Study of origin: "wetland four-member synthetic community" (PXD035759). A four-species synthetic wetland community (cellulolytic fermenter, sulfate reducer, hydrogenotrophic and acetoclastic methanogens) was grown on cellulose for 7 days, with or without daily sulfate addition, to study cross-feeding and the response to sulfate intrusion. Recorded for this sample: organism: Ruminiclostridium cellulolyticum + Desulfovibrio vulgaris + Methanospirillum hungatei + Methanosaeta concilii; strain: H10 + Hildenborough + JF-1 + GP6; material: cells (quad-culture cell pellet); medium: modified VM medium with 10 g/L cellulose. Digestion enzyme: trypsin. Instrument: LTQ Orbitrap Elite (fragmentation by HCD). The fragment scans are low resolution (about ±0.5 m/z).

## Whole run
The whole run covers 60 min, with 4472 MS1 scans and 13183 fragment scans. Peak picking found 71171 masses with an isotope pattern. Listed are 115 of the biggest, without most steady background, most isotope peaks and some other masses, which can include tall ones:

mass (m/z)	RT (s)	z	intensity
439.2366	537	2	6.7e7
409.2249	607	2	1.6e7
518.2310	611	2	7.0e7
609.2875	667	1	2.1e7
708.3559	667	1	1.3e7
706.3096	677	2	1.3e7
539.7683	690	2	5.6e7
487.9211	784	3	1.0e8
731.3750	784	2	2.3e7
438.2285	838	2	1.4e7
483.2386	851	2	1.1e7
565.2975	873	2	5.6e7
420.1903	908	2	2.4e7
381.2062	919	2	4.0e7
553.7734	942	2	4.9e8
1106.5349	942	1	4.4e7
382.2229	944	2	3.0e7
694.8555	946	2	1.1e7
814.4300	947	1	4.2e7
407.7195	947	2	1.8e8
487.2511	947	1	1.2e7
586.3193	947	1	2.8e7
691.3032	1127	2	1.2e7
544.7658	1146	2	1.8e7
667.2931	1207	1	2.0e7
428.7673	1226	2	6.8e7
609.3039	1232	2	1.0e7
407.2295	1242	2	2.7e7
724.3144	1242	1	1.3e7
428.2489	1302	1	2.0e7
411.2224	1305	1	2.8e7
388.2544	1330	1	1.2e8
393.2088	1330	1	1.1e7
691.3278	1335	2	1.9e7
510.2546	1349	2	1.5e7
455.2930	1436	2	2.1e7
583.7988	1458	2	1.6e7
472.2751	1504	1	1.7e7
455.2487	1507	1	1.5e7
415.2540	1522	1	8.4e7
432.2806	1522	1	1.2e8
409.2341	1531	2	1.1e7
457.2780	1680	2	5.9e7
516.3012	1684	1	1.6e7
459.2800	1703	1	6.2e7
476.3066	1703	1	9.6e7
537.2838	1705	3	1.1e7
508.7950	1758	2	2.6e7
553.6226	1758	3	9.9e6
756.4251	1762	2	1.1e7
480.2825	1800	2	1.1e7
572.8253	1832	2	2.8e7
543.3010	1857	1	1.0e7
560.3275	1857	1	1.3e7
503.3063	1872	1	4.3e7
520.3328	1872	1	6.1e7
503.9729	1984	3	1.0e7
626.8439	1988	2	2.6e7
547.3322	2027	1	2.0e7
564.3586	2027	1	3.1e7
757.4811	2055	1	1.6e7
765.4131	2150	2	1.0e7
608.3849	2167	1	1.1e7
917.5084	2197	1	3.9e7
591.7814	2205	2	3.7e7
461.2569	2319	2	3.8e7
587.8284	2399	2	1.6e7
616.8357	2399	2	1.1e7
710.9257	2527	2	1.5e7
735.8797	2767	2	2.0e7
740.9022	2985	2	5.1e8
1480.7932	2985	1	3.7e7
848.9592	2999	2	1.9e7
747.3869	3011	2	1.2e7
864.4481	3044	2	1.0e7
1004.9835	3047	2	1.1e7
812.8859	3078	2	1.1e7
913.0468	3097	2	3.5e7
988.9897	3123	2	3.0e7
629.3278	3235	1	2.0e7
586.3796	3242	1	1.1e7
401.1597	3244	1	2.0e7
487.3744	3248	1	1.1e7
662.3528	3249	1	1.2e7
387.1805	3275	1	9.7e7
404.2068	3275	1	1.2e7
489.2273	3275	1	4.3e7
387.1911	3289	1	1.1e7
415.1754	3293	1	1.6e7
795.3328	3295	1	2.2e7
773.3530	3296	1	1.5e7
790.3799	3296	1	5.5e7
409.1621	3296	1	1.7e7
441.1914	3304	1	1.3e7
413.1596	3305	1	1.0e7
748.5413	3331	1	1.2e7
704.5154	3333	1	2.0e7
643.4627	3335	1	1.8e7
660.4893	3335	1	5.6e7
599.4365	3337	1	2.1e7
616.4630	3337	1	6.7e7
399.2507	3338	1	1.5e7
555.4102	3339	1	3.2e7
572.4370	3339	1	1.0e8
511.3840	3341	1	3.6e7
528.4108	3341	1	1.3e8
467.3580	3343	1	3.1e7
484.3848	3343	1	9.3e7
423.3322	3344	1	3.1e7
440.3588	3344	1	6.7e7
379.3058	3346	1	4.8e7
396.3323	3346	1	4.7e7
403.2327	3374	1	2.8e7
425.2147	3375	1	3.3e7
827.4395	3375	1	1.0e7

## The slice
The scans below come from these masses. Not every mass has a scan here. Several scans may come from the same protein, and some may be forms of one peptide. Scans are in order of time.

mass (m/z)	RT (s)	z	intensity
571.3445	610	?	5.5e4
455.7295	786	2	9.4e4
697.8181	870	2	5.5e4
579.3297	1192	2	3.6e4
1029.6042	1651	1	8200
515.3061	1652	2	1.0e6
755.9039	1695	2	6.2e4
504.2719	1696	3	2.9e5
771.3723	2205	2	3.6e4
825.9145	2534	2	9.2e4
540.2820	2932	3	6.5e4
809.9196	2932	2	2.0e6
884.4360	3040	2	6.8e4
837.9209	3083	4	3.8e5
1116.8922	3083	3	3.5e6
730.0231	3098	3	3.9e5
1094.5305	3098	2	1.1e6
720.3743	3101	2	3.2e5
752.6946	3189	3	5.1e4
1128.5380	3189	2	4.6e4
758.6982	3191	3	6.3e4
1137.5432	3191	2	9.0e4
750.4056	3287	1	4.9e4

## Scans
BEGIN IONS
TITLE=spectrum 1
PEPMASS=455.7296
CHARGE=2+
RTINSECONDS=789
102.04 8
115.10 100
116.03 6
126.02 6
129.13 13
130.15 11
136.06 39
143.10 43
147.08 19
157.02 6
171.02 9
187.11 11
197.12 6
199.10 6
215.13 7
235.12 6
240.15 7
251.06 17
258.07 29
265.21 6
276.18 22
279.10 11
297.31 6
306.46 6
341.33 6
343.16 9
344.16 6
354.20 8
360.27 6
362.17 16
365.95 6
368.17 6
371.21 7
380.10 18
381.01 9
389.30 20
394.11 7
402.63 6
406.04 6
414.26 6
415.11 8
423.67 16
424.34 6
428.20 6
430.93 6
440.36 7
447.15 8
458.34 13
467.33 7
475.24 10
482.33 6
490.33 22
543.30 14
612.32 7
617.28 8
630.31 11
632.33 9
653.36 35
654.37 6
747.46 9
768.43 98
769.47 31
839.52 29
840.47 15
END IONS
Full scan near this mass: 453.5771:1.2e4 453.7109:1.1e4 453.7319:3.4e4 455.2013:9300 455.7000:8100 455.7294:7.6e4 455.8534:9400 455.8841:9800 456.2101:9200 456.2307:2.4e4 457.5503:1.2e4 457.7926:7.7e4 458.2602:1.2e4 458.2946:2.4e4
Best hit: AADYTIEK, probability 99%
Source protein: Pectinesterase (Ccel_1246, B8I0M7)
Ions assigned:
147.08: y1+
276.18: y2+
389.30: y3+
490.33: y4+
653.36: y5+
768.43: y6+
839.52: y7+
143.10: b2+
258.07: b3+
129.13: y1-H2O+
371.21: y3-H2O+
240.15: b3-H2O+
617.28: b6-H2O+
115.10: a2+
136.06: imm Y
654.37: y5+ M+1
769.47: y6+ M+1
840.47: y7+ M+1

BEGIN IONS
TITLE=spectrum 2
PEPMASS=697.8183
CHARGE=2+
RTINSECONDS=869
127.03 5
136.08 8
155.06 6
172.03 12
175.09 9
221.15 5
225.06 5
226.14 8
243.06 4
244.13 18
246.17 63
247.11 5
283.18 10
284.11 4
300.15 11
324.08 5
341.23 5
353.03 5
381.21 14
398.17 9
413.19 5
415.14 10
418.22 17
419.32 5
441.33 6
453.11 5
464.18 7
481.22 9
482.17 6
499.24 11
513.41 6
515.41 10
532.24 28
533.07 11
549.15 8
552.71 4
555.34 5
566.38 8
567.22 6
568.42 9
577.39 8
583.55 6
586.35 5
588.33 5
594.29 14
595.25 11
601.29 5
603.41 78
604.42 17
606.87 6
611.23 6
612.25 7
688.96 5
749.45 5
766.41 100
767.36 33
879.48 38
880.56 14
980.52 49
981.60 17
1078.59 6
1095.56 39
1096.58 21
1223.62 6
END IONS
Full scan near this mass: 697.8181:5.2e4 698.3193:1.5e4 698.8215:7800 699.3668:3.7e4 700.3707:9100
Best hit: GNQDTLYANGDAR, probability 99%
Source protein: Pectinesterase (Ccel_1246, B8I0M7)
Ions assigned:
175.09: y1+
246.17: y2+
418.22: y4+
532.24: y5+
603.41: y6+
766.41: y7+
879.48: y8+
980.52: y9+
1095.56: y10+
1223.62: y11+
172.03: b2+
300.15: b3+
415.14: b4+
586.35: y6-NH3+
1078.59: y10-NH3+
155.06: b2-NH3+
283.18: b3-NH3+
398.17: b4-NH3+
499.24: b5-NH3+
611.23: b6-H2O+
612.25: b6-NH3+
601.29: a6+
688.96: prec-H2O++
136.08: imm Y
419.32: y4+ M+1
533.07: y5+ M+1
604.42: y6+ M+1
767.36: y7+ M+1
880.56: y8+ M+1
981.60: y9+ M+1
1096.58: y10+ M+1

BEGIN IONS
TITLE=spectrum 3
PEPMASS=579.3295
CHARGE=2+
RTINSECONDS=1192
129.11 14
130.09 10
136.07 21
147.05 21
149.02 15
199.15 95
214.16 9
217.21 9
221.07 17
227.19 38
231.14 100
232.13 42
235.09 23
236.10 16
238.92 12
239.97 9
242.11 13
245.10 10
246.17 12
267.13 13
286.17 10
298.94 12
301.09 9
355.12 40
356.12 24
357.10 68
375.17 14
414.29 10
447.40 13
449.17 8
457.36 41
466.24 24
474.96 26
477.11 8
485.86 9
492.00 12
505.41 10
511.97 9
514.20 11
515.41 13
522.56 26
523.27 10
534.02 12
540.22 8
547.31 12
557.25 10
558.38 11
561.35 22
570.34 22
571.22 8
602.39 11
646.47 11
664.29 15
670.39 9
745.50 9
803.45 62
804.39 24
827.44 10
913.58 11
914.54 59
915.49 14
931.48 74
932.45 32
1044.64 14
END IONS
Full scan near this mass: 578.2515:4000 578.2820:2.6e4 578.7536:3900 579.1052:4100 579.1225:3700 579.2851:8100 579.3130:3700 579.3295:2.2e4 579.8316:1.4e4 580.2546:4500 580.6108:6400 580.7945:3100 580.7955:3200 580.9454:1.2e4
Best hit: ILQSNNLEVK, probability 99%
Source protein: Uncharacterized protein (Ccel_0297, B8I5A4)
Ions assigned:
147.05: y1+
246.17: y2+
375.17: y3+
602.39: y5+
803.45: y7+
931.48: y8+
466.24: y8++
1044.64: y9+
227.19: b2+
355.12: b3+
670.39: b6+
129.11: y1-H2O+
457.36: y8-H2O++
199.15: a2+
414.29: a4+
570.34: prec-H2O++
804.39: y7+ M+1
932.45: y8+ M+1

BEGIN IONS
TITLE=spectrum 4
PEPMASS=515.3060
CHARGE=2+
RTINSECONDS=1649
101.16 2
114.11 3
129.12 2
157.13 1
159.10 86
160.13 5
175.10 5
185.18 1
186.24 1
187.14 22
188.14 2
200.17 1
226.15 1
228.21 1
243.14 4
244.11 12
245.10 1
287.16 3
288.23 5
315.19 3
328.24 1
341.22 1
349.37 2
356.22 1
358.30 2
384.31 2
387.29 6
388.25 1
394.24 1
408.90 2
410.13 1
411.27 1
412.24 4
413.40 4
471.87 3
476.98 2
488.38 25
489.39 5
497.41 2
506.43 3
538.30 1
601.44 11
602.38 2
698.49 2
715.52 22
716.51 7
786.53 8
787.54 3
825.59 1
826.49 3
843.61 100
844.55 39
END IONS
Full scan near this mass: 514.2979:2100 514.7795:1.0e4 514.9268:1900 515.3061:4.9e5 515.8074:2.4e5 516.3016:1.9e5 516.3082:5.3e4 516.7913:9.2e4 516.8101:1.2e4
Best hit: SVGANLTVLR, probability 99%
Source protein: UspA domain protein (Ccel_2423, B8I5L7)
Ions assigned:
175.10: y1+
288.23: y2+
387.29: y3+
488.38: y4+
601.44: y5+
715.52: y6+
786.53: y7+
843.61: y8+
471.87: y9++
187.14: b2+
244.11: b3+
315.19: b4+
826.49: y8-NH3+
412.24: b5-NH3+
159.10: a2+
287.16: a4+
506.43: prec-H2O++
388.25: y3+ M+1
489.39: y4+ M+1
602.38: y5+ M+1
716.51: y6+ M+1
787.54: y7+ M+1
844.55: y8+ M+1

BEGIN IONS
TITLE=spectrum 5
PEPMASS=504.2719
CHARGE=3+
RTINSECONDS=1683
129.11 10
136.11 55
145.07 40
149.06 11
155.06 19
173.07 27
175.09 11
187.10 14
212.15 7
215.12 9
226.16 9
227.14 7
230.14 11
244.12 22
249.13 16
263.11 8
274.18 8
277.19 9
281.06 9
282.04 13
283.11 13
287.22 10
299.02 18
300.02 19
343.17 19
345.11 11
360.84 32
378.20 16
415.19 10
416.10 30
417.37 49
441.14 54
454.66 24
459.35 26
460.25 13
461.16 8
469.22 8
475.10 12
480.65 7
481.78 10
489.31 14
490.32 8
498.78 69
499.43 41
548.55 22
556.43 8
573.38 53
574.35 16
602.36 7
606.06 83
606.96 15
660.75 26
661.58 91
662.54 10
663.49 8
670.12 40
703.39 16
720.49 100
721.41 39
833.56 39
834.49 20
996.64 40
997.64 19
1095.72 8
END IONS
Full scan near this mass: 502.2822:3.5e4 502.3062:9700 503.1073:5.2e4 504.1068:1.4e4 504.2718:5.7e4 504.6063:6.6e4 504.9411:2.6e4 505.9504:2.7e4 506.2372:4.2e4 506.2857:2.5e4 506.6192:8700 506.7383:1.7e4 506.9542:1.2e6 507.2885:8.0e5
Best hit: ATQDVYLFNGKVR, probability 99%
Source protein: Uncharacterized protein (Ccel_1475, B8I203)
Ions assigned:
175.09: y1+
274.18: y2+
459.35: y4+
573.38: y5+
287.22: y5++
360.84: y6++
833.56: y7+
417.37: y7++
996.64: y8+
1095.72: y9+
548.55: y9++
606.06: y10++
670.12: y11++
480.65: y12+++
173.07: b2+
416.10: b4+
556.43: y5-NH3+
703.39: y6-NH3+
155.06: b2-H2O+
283.11: b3-H2O+
145.07: a2+
720.49: y6+ or y12++
136.11: imm Y
574.35: y5+ M+1
834.49: y7+ M+1
997.64: y8+ M+1

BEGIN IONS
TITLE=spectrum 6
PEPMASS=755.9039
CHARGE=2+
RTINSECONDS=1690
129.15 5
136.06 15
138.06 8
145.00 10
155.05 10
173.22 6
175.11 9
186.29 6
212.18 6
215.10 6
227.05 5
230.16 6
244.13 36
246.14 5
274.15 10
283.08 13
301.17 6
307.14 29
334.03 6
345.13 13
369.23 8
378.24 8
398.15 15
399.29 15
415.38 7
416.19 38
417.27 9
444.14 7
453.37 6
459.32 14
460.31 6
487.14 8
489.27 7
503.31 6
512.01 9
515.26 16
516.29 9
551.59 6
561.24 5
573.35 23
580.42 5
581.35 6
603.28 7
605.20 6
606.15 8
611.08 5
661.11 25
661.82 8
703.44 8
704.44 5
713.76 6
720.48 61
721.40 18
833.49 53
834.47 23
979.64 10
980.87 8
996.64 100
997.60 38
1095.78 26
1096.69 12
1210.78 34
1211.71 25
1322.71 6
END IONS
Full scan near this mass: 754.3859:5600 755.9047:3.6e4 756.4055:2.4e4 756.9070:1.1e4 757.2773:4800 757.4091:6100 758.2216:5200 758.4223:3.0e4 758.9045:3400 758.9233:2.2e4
The same neutral mass as scan 5, at another charge and at about the same time. Recurring here: scan 5's b4+, y1+, y2+, y4+, y5+, y7+, y8+ and y9+.
Best hit: ATQDVYLFNGKVR, probability 99%
Source protein: Uncharacterized protein (Ccel_1475, B8I203)
Ions assigned:
175.11: y1+
274.15: y2+
459.32: y4+
573.35: y5+
720.48: y6+
833.49: y7+
996.64: y8+
1095.78: y9+
1210.78: y10+
173.22: b2+
301.17: b3+
416.19: b4+
515.26: b5+
703.44: y6-NH3+
979.64: y8-NH3+
155.05: b2-H2O+
283.08: b3-H2O+
398.15: b4-H2O+
145.00: a2+
136.06: imm Y
417.27: b4+ M+1
460.31: y4+ M+1
721.40: y6+ M+1
834.47: y7+ M+1
997.60: y8+ M+1
1096.69: y9+ M+1
1211.71: y10+ M+1

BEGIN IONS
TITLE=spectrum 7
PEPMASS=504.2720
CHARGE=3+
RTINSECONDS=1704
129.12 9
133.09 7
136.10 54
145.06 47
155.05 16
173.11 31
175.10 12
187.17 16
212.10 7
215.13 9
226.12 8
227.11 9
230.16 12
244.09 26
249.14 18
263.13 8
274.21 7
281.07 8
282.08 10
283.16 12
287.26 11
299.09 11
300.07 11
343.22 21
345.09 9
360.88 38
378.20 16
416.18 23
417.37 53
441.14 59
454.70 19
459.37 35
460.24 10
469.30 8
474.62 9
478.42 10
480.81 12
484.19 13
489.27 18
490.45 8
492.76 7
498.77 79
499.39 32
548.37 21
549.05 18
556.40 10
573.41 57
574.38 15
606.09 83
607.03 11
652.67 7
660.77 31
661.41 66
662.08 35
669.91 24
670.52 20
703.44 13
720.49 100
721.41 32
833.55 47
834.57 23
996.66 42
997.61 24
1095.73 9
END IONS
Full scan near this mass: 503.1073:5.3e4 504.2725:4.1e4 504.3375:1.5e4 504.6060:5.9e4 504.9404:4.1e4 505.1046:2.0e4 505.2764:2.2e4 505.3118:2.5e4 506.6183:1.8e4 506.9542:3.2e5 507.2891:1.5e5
Same precursor as scan 5 and at about the same time. Recurring here: that scan's y7+, y7++, y8+, y9+, y9++, y10++, y11++ and y12+++.
Best hit: ATQDVYLFNGKVR, probability 99%
Source protein: Uncharacterized protein (Ccel_1475, B8I203)
Ions assigned:
175.10: y1+
274.21: y2+
459.37: y4+
230.16: y4++
573.41: y5+
287.26: y5++
360.88: y6++
833.55: y7+
417.37: y7++
996.66: y8+
1095.73: y9+
548.37: y9++
606.09: y10++
669.91: y11++
480.81: y12+++
173.11: b2+
416.18: b4+
556.40: y5-NH3+
703.44: y6-NH3+
155.05: b2-H2O+
283.16: b3-H2O+
145.06: a2+
720.49: y6+ or y12++
136.10: imm Y
460.24: y4+ M+1
574.38: y5+ M+1
834.57: y7+ M+1
997.61: y8+ M+1

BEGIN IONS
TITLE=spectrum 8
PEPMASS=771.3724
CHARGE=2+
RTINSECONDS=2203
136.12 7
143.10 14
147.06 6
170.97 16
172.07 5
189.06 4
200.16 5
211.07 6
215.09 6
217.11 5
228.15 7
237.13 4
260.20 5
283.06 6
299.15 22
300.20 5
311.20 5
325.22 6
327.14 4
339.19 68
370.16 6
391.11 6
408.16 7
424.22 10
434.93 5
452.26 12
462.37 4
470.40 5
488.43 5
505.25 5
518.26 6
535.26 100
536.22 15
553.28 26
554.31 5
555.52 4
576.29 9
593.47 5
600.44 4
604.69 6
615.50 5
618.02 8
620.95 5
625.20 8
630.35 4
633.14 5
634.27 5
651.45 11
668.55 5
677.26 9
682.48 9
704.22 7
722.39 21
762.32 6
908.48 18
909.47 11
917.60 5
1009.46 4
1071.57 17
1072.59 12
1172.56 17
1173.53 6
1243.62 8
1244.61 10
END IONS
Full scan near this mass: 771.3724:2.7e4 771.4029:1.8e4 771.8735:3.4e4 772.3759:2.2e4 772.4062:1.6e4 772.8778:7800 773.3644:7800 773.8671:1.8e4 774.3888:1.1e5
Best hit: not identified

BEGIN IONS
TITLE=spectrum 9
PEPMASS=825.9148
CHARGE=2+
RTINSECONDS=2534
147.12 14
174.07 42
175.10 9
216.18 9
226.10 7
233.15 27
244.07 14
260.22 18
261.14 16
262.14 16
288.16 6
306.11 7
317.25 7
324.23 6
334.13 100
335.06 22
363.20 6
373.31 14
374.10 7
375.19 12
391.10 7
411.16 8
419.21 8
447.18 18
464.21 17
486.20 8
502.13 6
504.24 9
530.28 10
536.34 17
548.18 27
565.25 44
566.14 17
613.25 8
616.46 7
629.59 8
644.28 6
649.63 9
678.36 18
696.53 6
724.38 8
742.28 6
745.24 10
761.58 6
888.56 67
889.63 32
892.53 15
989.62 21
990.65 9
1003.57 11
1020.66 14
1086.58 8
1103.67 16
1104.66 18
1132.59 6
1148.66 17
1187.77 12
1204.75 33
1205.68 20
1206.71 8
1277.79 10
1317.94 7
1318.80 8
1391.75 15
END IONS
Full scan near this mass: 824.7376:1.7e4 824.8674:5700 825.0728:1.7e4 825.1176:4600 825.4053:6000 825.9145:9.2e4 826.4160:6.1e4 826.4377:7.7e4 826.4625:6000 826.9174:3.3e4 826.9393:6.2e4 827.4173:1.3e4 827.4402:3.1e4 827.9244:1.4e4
Best hit: DW[Dioxidation]LTNTPLITTTDK, probability 90%
Source protein: Uncharacterized protein (Ccel_0297, B8I5A4)
Ions assigned:
147.12: y1+
262.14: y2+
363.20: y3+
464.21: y4+
565.25: y5+
678.36: y6+
888.56: y8+
989.62: y9+
1103.67: y10+
1204.75: y11+
334.13: b2+
447.18: b3+
548.18: b4+
244.07: y2-H2O+
530.28: b4-H2O+
644.28: b5-H2O+
745.24: b6-H2O+
306.11: a2+
419.21: a3+
566.14: y5+ M+1
889.63: y8+ M+1
990.65: y9+ M+1
1205.68: y11+ M+1

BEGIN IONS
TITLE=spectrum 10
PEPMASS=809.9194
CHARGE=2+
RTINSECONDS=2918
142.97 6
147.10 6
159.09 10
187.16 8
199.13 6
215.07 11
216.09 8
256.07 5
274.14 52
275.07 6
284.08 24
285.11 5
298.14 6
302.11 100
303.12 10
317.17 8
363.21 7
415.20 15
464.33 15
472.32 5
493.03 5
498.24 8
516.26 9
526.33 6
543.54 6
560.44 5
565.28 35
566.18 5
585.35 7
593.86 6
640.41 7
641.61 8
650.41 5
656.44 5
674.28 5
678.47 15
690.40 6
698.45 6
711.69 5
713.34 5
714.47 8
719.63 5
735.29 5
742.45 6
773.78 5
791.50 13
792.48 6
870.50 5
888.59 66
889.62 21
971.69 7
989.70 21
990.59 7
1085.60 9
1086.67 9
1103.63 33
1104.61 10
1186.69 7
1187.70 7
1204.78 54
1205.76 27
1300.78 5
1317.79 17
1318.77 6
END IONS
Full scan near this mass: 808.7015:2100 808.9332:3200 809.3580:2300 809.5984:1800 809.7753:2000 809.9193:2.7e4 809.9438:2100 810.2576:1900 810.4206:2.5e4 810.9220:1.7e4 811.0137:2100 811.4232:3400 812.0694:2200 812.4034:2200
Compared with scan 9, this peptide measures about 31.99 Da lighter. Shared peaks include that scan's y3+, y4+, y5+, y6+, y8+, y9+, y10+ and y11+. Shifted by that mass: scan 9's b2+ to 302.11, b3+ to 415.20, b4+ to 516.26.
Best hit: DWLTNTPLITTTDK, probability 99%
Source protein: Uncharacterized protein (Ccel_0297, B8I5A4)
Ions assigned:
147.10: y1+
363.21: y3+
464.33: y4+
565.28: y5+
678.47: y6+
791.50: y7+
888.59: y8+
989.70: y9+
1103.63: y10+
1204.78: y11+
1317.79: y12+
302.11: b2+
415.20: b3+
516.26: b4+
870.50: y8-H2O+
971.69: y9-H2O+
1085.60: y10-H2O+
1186.69: y11-H2O+
1300.78: y12-NH3+
284.08: b2-H2O+
498.24: b4-H2O+
713.34: b6-H2O+
714.47: b6-NH3+
274.14: a2+
159.09: imm W
566.18: y5+ M+1
792.48: y7+ M+1
889.62: y8+ M+1
990.59: y9+ M+1
1104.61: y10+ M+1
1205.76: y11+ M+1
1318.77: y12+ M+1

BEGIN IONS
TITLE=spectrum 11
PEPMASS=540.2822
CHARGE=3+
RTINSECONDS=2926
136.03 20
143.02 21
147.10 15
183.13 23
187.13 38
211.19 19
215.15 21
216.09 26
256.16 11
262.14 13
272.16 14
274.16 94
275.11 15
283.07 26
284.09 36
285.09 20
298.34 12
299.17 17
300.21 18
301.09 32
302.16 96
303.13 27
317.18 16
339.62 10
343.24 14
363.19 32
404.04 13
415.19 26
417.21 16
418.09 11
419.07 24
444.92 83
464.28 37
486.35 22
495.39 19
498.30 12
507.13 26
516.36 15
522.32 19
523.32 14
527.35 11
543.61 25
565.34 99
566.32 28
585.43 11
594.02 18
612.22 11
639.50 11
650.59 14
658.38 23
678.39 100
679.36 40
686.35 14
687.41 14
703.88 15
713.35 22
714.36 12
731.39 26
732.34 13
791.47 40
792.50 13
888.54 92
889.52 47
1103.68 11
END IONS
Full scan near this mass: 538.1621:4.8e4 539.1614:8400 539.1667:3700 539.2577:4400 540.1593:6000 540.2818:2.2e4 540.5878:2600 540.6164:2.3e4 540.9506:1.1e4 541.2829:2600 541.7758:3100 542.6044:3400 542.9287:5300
Same neutral mass as scan 10, in a different charge state and at about the same time. Shared peaks include that scan's y1+, y3+, y4+, y5+, y6+, y7+, y8+ and y10+.
Best hit: DWLTNTPLITTTDK, probability 99%
Source protein: Uncharacterized protein (Ccel_0297, B8I5A4)
Ions assigned:
147.10: y1+
262.14: y2+
363.19: y3+
464.28: y4+
565.34: y5+
678.39: y6+
791.47: y7+
888.54: y8+
444.92: y8++
495.39: y9++
1103.68: y10+
302.16: b2+
415.19: b3+
516.36: b4+
731.39: b6+
594.02: y11-H2O++
284.09: b2-H2O+
498.30: b4-H2O+
713.35: b6-H2O+
274.16: a2+
566.32: y5+ M+1
732.34: b6+ M+1
792.50: y7+ M+1
889.52: y8+ M+1

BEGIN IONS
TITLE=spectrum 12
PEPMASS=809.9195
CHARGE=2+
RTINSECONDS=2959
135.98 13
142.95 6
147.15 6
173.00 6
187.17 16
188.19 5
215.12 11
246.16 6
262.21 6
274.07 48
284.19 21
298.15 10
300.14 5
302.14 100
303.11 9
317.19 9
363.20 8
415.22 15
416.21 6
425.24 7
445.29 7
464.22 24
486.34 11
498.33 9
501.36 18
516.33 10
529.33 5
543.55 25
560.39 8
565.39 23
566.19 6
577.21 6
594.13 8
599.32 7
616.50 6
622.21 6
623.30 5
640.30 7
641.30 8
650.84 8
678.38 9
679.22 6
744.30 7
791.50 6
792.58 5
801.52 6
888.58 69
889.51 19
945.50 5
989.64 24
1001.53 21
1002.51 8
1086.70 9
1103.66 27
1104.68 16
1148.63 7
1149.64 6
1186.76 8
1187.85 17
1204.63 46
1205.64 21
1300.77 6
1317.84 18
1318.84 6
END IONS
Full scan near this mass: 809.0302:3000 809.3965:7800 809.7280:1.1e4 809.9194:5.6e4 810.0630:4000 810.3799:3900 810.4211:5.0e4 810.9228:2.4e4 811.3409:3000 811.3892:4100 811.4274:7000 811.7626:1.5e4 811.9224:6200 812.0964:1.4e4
Same precursor as scan 10. The peaks in common include that scan's y5+, y6+, y7+, y8+, y9+, y10+, y11+ and y12+.
Best hit: DWLTNTPLITTTDK, probability 99%
Source protein: Uncharacterized protein (Ccel_0297, B8I5A4)
Ions assigned:
147.15: y1+
262.21: y2+
363.20: y3+
464.22: y4+
565.39: y5+
678.38: y6+
791.50: y7+
888.58: y8+
989.64: y9+
1103.66: y10+
1204.63: y11+
1317.84: y12+
302.14: b2+
415.22: b3+
516.33: b4+
486.34: y9-H2O++
1086.70: y10-NH3+
543.55: y10-H2O++
1186.76: y11-H2O+
1300.77: y12-NH3+
284.19: b2-H2O+
498.33: b4-H2O+
274.07: a2+
889.51: y8+ M+1
1104.68: y10+ M+1
1205.64: y11+ M+1
1318.84: y12+ M+1

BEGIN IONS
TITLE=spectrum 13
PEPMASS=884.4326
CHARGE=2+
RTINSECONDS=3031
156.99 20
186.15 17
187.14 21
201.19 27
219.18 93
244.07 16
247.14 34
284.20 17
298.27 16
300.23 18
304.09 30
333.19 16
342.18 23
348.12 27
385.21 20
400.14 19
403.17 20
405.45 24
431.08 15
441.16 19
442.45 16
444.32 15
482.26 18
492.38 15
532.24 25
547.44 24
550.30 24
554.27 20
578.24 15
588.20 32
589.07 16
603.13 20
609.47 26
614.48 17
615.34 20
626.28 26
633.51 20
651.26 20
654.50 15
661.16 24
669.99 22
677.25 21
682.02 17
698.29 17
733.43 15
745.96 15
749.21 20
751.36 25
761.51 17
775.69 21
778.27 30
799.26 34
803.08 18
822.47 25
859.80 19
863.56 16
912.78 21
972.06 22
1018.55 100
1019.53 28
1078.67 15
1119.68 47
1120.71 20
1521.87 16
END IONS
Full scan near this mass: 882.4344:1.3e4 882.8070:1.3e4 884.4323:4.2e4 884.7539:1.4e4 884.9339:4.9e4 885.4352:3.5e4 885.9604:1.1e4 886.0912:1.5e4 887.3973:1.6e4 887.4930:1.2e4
Best hit: FVTSDVTPVAYFVEGH, probability 99%
Source protein: Uncharacterized protein (Ccel_0297, B8I5A4)
Ions assigned:
342.18: y3+
441.16: y4+
588.20: y5+
751.36: y6+
822.47: y7+
1018.55: y9+
1119.68: y10+
1521.87: y14+
761.51: y14++
247.14: b2+
348.12: b3+
550.30: b5+
532.24: b5-H2O+
219.18: a2+
589.07: y5+ M+1
1019.53: y9+ M+1
1120.71: y10+ M+1

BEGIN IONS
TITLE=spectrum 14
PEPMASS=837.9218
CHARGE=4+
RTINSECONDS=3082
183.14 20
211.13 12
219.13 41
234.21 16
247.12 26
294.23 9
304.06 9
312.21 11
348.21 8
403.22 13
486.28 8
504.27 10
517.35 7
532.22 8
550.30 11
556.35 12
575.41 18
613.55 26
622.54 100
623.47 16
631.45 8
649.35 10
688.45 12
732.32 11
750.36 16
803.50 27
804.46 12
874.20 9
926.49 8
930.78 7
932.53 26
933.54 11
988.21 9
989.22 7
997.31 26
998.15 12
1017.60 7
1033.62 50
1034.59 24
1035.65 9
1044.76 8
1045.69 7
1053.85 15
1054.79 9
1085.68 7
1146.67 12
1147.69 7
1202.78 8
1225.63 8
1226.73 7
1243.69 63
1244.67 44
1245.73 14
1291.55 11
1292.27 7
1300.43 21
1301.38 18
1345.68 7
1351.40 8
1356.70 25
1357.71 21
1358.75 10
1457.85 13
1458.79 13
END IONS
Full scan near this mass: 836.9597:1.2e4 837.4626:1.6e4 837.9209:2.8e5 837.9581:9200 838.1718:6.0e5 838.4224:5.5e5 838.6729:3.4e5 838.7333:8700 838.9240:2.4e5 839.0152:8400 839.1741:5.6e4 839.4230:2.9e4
Compared with scan 13, this peptide measures about 1580.81 Da heavier. Shared peaks include scan 13's b2+, b3+ and b5+.
Best hit: FVTSDVTPVAYFVEGHNEIPLTEDLNQVSK, probability 99%
Source protein: Uncharacterized protein (Ccel_0297, B8I5A4)
Ions assigned:
234.21: y2+
575.41: y5+
688.45: y6+
803.50: y7+
932.53: y8+
1033.62: y9+
517.35: y9++
1146.67: y10+
1243.69: y11+
622.54: y11++
1356.70: y12+
1300.43: y23++
1457.85: y26++
247.12: b2+
348.21: b3+
550.30: b5+
649.35: b6+
750.36: b7+
1017.60: b10+
997.31: b18++
1053.85: b19++
1225.63: y11-H2O+
532.22: b5-H2O+
631.45: b6-H2O+
732.32: b7-H2O+
988.21: b18-H2O++
1044.76: b19-H2O++
219.13: a2+
804.46: y7+ M+1
933.54: y8+ M+1
1034.59: y9+ M+1
1147.69: y10+ M+1
1244.67: y11+ M+1
1357.71: y12+ M+1

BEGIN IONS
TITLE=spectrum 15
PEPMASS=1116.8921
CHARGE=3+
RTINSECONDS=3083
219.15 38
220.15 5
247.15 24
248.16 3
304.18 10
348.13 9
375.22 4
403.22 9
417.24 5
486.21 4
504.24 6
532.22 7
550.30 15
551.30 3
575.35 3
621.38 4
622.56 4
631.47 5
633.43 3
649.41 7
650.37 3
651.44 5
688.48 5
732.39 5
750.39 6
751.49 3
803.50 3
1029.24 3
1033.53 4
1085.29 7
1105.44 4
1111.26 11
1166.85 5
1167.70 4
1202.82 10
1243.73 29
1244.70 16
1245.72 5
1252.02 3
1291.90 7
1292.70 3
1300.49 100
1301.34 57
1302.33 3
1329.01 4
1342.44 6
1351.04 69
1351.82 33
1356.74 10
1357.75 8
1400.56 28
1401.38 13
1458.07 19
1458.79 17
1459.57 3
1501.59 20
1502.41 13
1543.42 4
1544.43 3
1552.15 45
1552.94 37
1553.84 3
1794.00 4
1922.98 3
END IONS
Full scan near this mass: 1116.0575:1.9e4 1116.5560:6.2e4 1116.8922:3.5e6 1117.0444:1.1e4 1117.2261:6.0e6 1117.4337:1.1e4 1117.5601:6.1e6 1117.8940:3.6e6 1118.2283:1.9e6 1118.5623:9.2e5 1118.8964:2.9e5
Same neutral mass as scan 14, in a different charge state and at about the same time. Shared peaks include that scan's y6+, y7+, y9+, y11+, y11++, y12+, y23++ and y26++.
Best hit: FVTSDVTPVAYFVEGHNEIPLTEDLNQVSK, probability 99%
Source protein: Uncharacterized protein (Ccel_0297, B8I5A4)
Ions assigned:
575.35: y5+
688.48: y6+
803.50: y7+
1033.53: y9+
1243.73: y11+
622.56: y11++
1356.74: y12+
1794.00: y16+
1922.98: y17+
1085.29: y19++
1166.85: y20++
1300.49: y23++
1351.04: y24++
1400.56: y25++
1458.07: y26++
1501.59: y27++
1552.15: y28++
247.15: b2+
348.13: b3+
550.30: b5+
649.41: b6+
750.39: b7+
417.24: b4-H2O+
532.22: b5-H2O+
732.39: b7-H2O+
219.15: a2+
621.38: a6+
1111.26: prec-H2O+++
551.30: b5+ M+1
650.37: b6+ M+1
751.49: b7+ M+1
1244.70: y11+ M+1
1357.75: y12+ M+1

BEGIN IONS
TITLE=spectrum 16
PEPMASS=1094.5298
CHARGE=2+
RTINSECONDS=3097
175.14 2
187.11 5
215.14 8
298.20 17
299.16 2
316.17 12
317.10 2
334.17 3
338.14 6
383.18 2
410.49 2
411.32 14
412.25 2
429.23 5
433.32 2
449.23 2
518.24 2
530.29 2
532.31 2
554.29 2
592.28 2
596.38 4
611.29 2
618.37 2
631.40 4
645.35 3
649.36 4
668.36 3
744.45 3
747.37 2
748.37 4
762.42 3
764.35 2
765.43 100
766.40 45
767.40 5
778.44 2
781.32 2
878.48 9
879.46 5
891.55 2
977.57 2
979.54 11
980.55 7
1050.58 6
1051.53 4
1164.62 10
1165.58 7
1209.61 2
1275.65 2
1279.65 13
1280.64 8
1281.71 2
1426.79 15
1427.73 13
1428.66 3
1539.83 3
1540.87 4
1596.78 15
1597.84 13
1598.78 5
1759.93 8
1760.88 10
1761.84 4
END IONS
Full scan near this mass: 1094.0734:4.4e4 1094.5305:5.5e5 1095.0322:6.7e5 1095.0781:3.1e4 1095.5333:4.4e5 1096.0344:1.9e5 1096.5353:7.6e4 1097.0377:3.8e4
Best hit: DVTIYGLFDNATIPGGSEYR, probability 99%
Source protein: Uncharacterized protein (Ccel_0297, B8I5A4)
Ions assigned:
175.14: y1+
338.14: y2+
554.29: y4+
611.29: y5+
668.36: y6+
765.43: y7+
878.48: y8+
979.54: y9+
1050.58: y10+
1164.62: y11+
1279.65: y12+
1426.79: y13+
1539.83: y14+
1596.78: y15+
1759.93: y16+
215.14: b2+
316.17: b3+
429.23: b4+
592.28: b5+
649.36: b6+
762.42: b7+
1209.61: b11+
449.23: y3-H2O+
747.37: y7-H2O+
748.37: y7-NH3+
298.20: b3-H2O+
411.32: b4-H2O+
631.40: b6-H2O+
744.45: b7-H2O+
891.55: b8-H2O+
187.11: a2+
766.40: y7+ M+1
879.46: y8+ M+1
980.55: y9+ M+1
1051.53: y10+ M+1
1165.58: y11+ M+1
1280.64: y12+ M+1
1427.73: y13+ M+1
1597.84: y15+ M+1
1760.88: y16+ M+1

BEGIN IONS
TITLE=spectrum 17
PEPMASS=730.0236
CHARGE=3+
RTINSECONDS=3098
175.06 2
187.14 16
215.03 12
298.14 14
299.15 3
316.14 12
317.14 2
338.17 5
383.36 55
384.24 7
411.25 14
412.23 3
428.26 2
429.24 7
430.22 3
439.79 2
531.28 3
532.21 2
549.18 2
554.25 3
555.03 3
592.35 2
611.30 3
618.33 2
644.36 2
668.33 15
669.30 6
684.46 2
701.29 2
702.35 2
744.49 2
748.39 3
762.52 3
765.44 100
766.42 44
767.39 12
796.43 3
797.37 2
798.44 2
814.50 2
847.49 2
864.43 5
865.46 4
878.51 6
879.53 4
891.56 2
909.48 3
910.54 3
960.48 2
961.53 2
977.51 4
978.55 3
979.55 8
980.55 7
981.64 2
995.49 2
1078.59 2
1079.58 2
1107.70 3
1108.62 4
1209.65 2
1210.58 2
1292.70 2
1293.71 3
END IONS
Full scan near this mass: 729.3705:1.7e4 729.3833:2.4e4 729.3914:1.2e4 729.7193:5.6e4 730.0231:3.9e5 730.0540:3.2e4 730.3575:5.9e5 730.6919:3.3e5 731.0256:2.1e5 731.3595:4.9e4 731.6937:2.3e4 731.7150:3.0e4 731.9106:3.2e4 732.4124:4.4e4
Same neutral mass as scan 16, at another charge and at about the same time. The peaks in common include that scan's b11+, y2+, y4+, y5+, y6+, y7+, y8+ and y9+.
Best hit: DVTIYGLFDNATIPGGSEYR, probability 99%
Source protein: Uncharacterized protein (Ccel_0297, B8I5A4)
Ions assigned:
338.17: y2+
554.25: y4+
611.30: y5+
668.33: y6+
765.44: y7+
383.36: y7++
878.51: y8+
439.79: y8++
979.55: y9+
215.03: b2+
316.14: b3+
429.24: b4+
592.35: b5+
762.52: b7+
909.48: b8+
1209.65: b11+
748.39: y7-NH3+
298.14: b3-H2O+
411.25: b4-H2O+
744.49: b7-H2O+
891.56: b8-H2O+
1292.70: b12-H2O+
187.14: a2+
412.23: b4-H2O+ M+1
669.30: y6+ M+1
766.42: y7+ M+1
879.53: y8+ M+1
980.55: y9+ M+1

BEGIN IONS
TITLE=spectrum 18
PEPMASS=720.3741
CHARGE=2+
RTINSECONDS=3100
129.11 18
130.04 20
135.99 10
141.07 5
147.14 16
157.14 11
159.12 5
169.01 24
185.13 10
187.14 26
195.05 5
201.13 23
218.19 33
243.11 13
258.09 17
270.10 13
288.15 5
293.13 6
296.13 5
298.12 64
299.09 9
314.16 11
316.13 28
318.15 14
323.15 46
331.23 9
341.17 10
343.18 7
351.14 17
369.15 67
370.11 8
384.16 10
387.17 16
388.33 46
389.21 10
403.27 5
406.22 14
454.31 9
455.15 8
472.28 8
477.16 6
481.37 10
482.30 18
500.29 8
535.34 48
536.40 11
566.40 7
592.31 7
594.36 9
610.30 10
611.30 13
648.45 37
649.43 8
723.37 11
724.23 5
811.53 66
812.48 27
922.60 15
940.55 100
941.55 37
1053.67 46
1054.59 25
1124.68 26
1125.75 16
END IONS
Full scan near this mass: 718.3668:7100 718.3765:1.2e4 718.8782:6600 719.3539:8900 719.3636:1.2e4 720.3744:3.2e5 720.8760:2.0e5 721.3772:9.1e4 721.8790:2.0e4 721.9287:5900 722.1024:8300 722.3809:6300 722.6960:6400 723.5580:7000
Best hit: EGEALEYLFGIAK, probability 99%
Source protein: UspA domain protein (Ccel_2423, B8I5L7)
Ions assigned:
147.14: y1+
218.19: y2+
331.23: y3+
388.33: y4+
535.34: y5+
648.45: y6+
811.53: y7+
406.22: y7++
940.55: y8+
1053.67: y9+
1124.68: y10+
187.14: b2+
316.13: b3+
387.17: b4+
500.29: b5+
129.11: y1-H2O+
130.04: y1-NH3+
201.13: y2-NH3+
314.16: y3-NH3+
169.01: b2-H2O+
298.12: b3-H2O+
369.15: b4-H2O+
482.30: b5-H2O+
611.30: b6-H2O+
159.12: a2+
288.15: a3+
472.28: a5+
135.99: imm Y
370.11: b4-H2O+ M+1
389.21: y4+ M+1
536.40: y5+ M+1
649.43: y6+ M+1
812.48: y7+ M+1
941.55: y8+ M+1
1054.59: y9+ M+1
1125.75: y10+ M+1

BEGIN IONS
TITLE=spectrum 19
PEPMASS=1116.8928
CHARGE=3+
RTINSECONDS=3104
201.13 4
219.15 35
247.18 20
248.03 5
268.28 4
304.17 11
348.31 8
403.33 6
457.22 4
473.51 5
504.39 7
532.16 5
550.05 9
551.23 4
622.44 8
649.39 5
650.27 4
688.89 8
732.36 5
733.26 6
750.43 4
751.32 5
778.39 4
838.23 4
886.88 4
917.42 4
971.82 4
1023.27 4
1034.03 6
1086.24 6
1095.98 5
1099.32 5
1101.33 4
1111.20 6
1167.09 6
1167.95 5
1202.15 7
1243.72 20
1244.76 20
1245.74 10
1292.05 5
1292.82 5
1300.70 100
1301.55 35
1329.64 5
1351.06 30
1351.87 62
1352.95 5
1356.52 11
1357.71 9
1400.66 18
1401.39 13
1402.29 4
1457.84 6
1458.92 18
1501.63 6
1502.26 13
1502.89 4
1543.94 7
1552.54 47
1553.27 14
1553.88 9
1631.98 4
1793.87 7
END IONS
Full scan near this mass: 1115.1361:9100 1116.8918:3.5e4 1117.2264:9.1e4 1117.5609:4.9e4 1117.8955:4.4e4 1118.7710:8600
Same neutral mass as scan 14, at another charge and at about the same time. The peaks in common include scan 14's b3+, b5+, b6+, b7+, y11+, y11++, y12+ and y26++.
Best hit: FVTSDVTPVAYFVEGHNEIPLTEDLNQVSK, probability 90%
Source protein: Uncharacterized protein (Ccel_0297, B8I5A4)
Ions assigned:
1243.72: y11+
622.44: y11++
1356.52: y12+
1793.87: y16+
1202.15: y21++
1351.06: y24++
1400.66: y25++
1457.84: y26++
1501.63: y27++
247.18: b2+
348.31: b3+
550.05: b5+
649.39: b6+
750.43: b7+
732.36: b7-H2O+
219.15: a2+
1111.20: prec-H2O+++
551.23: b5+ M+1
1357.71: y12+ M+1

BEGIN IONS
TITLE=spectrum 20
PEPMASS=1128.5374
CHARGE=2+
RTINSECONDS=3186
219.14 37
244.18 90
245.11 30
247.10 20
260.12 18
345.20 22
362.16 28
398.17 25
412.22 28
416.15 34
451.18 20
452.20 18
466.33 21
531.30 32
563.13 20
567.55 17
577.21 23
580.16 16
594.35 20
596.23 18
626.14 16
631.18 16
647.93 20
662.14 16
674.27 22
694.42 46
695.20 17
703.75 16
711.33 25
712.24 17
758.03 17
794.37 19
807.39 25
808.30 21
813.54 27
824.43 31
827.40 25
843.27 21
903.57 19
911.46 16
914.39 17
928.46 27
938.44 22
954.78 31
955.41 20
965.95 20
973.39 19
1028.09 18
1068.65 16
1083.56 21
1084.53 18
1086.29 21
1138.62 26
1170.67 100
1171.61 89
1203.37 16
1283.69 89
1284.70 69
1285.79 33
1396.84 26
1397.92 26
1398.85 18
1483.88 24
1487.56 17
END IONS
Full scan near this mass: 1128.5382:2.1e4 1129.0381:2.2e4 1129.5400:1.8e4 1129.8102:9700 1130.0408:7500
Best hit: VFDED[Dehydrated]GQSLLSEFIYDATPK, probability 50%; alternatively VFDE[Dehydrated]DGQSLLSEFIYDATPK, probability 30%
Localization is not certain.
Source protein: Uncharacterized protein (Ccel_1475, B8I203), if the peptide is right
Ions assigned, taking the likeliest candidate:
244.18: y2+
345.20: y3+
416.15: y4+
531.30: y5+
694.42: y6+
807.39: y7+
954.78: y8+
1083.56: y9+
1170.67: y10+
1283.69: y11+
1396.84: y12+
1483.88: y13+
247.10: b2+
362.16: b3+
973.39: b9+
843.27: b8-NH3+
955.41: b9-H2O+
1068.65: b10-H2O+
219.14: a2+
1084.53: y9+ M+1
1171.61: y10+ M+1
1284.70: y11+ M+1
1397.92: y12+ M+1

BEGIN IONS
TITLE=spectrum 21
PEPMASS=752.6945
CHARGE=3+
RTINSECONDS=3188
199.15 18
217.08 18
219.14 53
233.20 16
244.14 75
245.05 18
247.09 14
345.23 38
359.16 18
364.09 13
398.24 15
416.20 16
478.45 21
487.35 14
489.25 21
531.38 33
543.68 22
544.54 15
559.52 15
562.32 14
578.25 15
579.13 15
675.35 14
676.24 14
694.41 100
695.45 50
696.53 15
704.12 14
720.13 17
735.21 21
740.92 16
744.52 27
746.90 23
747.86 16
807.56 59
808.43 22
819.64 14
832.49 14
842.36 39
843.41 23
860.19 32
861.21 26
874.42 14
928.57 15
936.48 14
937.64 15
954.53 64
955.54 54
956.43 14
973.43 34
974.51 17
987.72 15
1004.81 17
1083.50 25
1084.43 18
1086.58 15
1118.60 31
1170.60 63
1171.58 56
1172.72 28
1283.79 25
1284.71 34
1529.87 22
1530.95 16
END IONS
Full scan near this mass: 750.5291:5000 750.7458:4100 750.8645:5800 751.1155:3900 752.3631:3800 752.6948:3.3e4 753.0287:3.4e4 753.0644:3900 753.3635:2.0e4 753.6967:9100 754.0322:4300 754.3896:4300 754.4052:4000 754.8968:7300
Best hit: VFD[Dehydrated]EDGQSLLSEFIYDATPK, probability 30%; alternatively VFDED[Dehydrated]GQSLLSEFIYDATPK, probability 30%; alternatively VFDE[Dehydrated]DGQSLLSEFIYDATPK, probability 15%; alternatively VFDEDGQS[Dehydrated]LLSEFIYDATPK, probability 15%
Localization is not certain.
Source protein: Uncharacterized protein (Ccel_1475, B8I203)
Ions assigned, taking the likeliest candidate:
244.14: y2+
345.23: y3+
416.20: y4+
531.38: y5+
694.41: y6+
807.56: y7+
954.53: y8+
1083.50: y9+
1170.60: y10+
1283.79: y11+
247.09: b2+
860.19: b8+
973.43: b9+
1086.58: b10+
543.68: b10++
398.24: y4-H2O+
936.48: y8-H2O+
842.36: b8-H2O+
578.25: b11-H2O++
219.14: a2+
746.90: prec-H2O+++
695.45: y6+ M+1
808.43: y7+ M+1
843.41: b8-H2O+ M+1
974.51: b9+ M+1
1084.43: y9+ M+1
1171.58: y10+ M+1

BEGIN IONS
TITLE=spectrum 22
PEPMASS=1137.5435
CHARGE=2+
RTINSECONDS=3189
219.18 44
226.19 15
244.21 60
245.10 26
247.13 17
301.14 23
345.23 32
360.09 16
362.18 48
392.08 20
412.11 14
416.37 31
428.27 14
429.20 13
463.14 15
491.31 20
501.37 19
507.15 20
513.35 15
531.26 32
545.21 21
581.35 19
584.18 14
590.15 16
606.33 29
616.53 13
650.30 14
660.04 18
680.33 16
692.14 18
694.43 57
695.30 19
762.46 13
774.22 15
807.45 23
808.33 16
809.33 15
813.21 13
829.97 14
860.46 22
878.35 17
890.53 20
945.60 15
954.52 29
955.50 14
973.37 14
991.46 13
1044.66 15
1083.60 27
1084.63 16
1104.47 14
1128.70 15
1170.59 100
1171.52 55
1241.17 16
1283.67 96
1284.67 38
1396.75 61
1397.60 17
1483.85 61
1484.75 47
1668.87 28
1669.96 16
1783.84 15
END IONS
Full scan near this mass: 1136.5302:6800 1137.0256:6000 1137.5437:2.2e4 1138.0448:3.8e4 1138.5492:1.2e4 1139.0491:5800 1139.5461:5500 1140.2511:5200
Best hit: VFDEDGQSLLSEFIYDATPK, probability 99%
Source protein: Uncharacterized protein (Ccel_1475, B8I203)
Ions assigned:
244.21: y2+
345.23: y3+
416.37: y4+
531.26: y5+
694.43: y6+
807.45: y7+
954.52: y8+
1083.60: y9+
1170.59: y10+
1283.67: y11+
1396.75: y12+
1483.85: y13+
1668.87: y15+
1783.84: y16+
247.13: b2+
362.18: b3+
491.31: b4+
606.33: b5+
878.35: b8+
991.46: b9+
1104.47: b10+
226.19: y2-H2O+
513.35: y5-H2O+
774.22: b7-NH3+
860.46: b8-H2O+
973.37: b9-H2O+
219.18: a2+
1128.70: prec-H2O++
695.30: y6+ M+1
955.50: y8+ M+1
1084.63: y9+ M+1
1171.52: y10+ M+1
1284.67: y11+ M+1
1397.60: y12+ M+1
1484.75: y13+ M+1
1669.96: y15+ M+1

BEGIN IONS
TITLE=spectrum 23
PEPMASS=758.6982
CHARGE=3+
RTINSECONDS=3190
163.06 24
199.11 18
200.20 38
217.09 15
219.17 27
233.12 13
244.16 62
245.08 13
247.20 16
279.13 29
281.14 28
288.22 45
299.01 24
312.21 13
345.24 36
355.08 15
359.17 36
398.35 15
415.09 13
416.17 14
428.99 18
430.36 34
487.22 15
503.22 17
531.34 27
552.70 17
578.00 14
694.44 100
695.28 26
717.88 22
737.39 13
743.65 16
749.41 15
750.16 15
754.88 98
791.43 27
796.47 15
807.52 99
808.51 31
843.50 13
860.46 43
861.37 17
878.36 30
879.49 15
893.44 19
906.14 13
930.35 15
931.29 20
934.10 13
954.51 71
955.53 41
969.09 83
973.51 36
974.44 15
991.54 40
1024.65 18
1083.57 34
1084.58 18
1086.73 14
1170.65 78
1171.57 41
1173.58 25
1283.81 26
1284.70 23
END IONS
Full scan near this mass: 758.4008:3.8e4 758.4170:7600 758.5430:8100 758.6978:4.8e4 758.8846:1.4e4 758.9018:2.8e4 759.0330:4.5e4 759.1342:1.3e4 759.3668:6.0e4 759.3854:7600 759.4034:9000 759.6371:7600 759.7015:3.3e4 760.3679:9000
Same neutral mass as scan 22, at another charge and at about the same time. Recurring here: scan 22's y4+, y5+, y6+, y7+, y8+, y9+, y10+ and y11+.
Best hit: VFDEDGQSLLSEFIYDATPK, probability 99%
Source protein: Uncharacterized protein (Ccel_1475, B8I203)
Ions assigned:
244.16: y2+
345.24: y3+
416.17: y4+
531.34: y5+
694.44: y6+
807.52: y7+
954.51: y8+
1083.57: y9+
1170.65: y10+
1283.81: y11+
247.20: b2+
791.43: b7+
878.36: b8+
991.54: b9+
552.70: b10++
973.51: b9-H2O+
1173.58: b11-H2O+
219.17: a2+
695.28: y6+ M+1
808.51: y7+ M+1
879.49: b8+ M+1
955.53: y8+ M+1
1084.58: y9+ M+1
1171.57: y10+ M+1
1284.70: y11+ M+1

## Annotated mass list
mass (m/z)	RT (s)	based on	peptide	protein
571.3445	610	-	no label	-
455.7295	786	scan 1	AADYTIEK	Pectinesterase (B8I0M7)
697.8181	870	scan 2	GNQDTLYANGDAR	Pectinesterase (B8I0M7)
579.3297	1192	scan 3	ILQSNNLEVK	Uncharacterized protein (B8I5A4)
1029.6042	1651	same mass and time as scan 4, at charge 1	SVGANLTVLR	UspA domain protein (B8I5L7)
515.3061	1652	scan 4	SVGANLTVLR	UspA domain protein (B8I5L7)
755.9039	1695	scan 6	ATQDVYLFNGKVR	Uncharacterized protein (B8I203)
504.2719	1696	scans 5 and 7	ATQDVYLFNGKVR	Uncharacterized protein (B8I203)
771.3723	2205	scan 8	no label	-
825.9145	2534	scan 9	DW[Dioxidation]LTNTPLITTTDK	Uncharacterized protein (B8I5A4)
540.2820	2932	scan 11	DWLTNTPLITTTDK	Uncharacterized protein (B8I5A4)
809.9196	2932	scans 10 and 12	DWLTNTPLITTTDK	Uncharacterized protein (B8I5A4)
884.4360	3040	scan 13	FVTSDVTPVAYFVEGH	Uncharacterized protein (B8I5A4)
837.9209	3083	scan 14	FVTSDVTPVAYFVEGHNEIPLTEDLNQVSK	Uncharacterized protein (B8I5A4)
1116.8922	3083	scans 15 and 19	FVTSDVTPVAYFVEGHNEIPLTEDLNQVSK	Uncharacterized protein (B8I5A4)
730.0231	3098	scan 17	DVTIYGLFDNATIPGGSEYR	Uncharacterized protein (B8I5A4)
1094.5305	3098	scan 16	DVTIYGLFDNATIPGGSEYR	Uncharacterized protein (B8I5A4)
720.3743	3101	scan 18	EGEALEYLFGIAK	UspA domain protein (B8I5L7)
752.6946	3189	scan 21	VFD[Dehydrated]EDGQSLLSEFIYDATPK (site uncertain)	Uncharacterized protein (B8I203)
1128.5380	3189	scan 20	VFDED[Dehydrated]GQSLLSEFIYDATPK (uncertain)	Uncharacterized protein (B8I203), if the peptide is right
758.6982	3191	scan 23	VFDEDGQSLLSEFIYDATPK	Uncharacterized protein (B8I203)
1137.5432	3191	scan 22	VFDEDGQSLLSEFIYDATPK	Uncharacterized protein (B8I203)
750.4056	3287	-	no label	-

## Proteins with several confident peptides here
- Scans 1 and 2: 2 peptides of Pectinesterase (Ccel_1246, B8I0M7). These scans cover residues 169-181 and 318-325 of its 560 residues.
- Scans 3, 9, 10, 11, 12, 13, 14, 15, 16, 17 and 19: 5 peptides of Uncharacterized protein (Ccel_0297, B8I5A4). These scans cover residues 70-89, 173-212 and 340-353 of its 475 residues.
- Scans 4 and 18: 2 peptides of UspA domain protein (Ccel_2423, B8I5L7). These scans cover residues 53-75 of its 127 residues.
- Scans 5, 6, 7, 21, 22 and 23: 2 peptides of Uncharacterized protein (Ccel_1475, B8I203). These scans cover residues 199-218 and 273-285 of its 327 residues. Scan 20 may belong here too.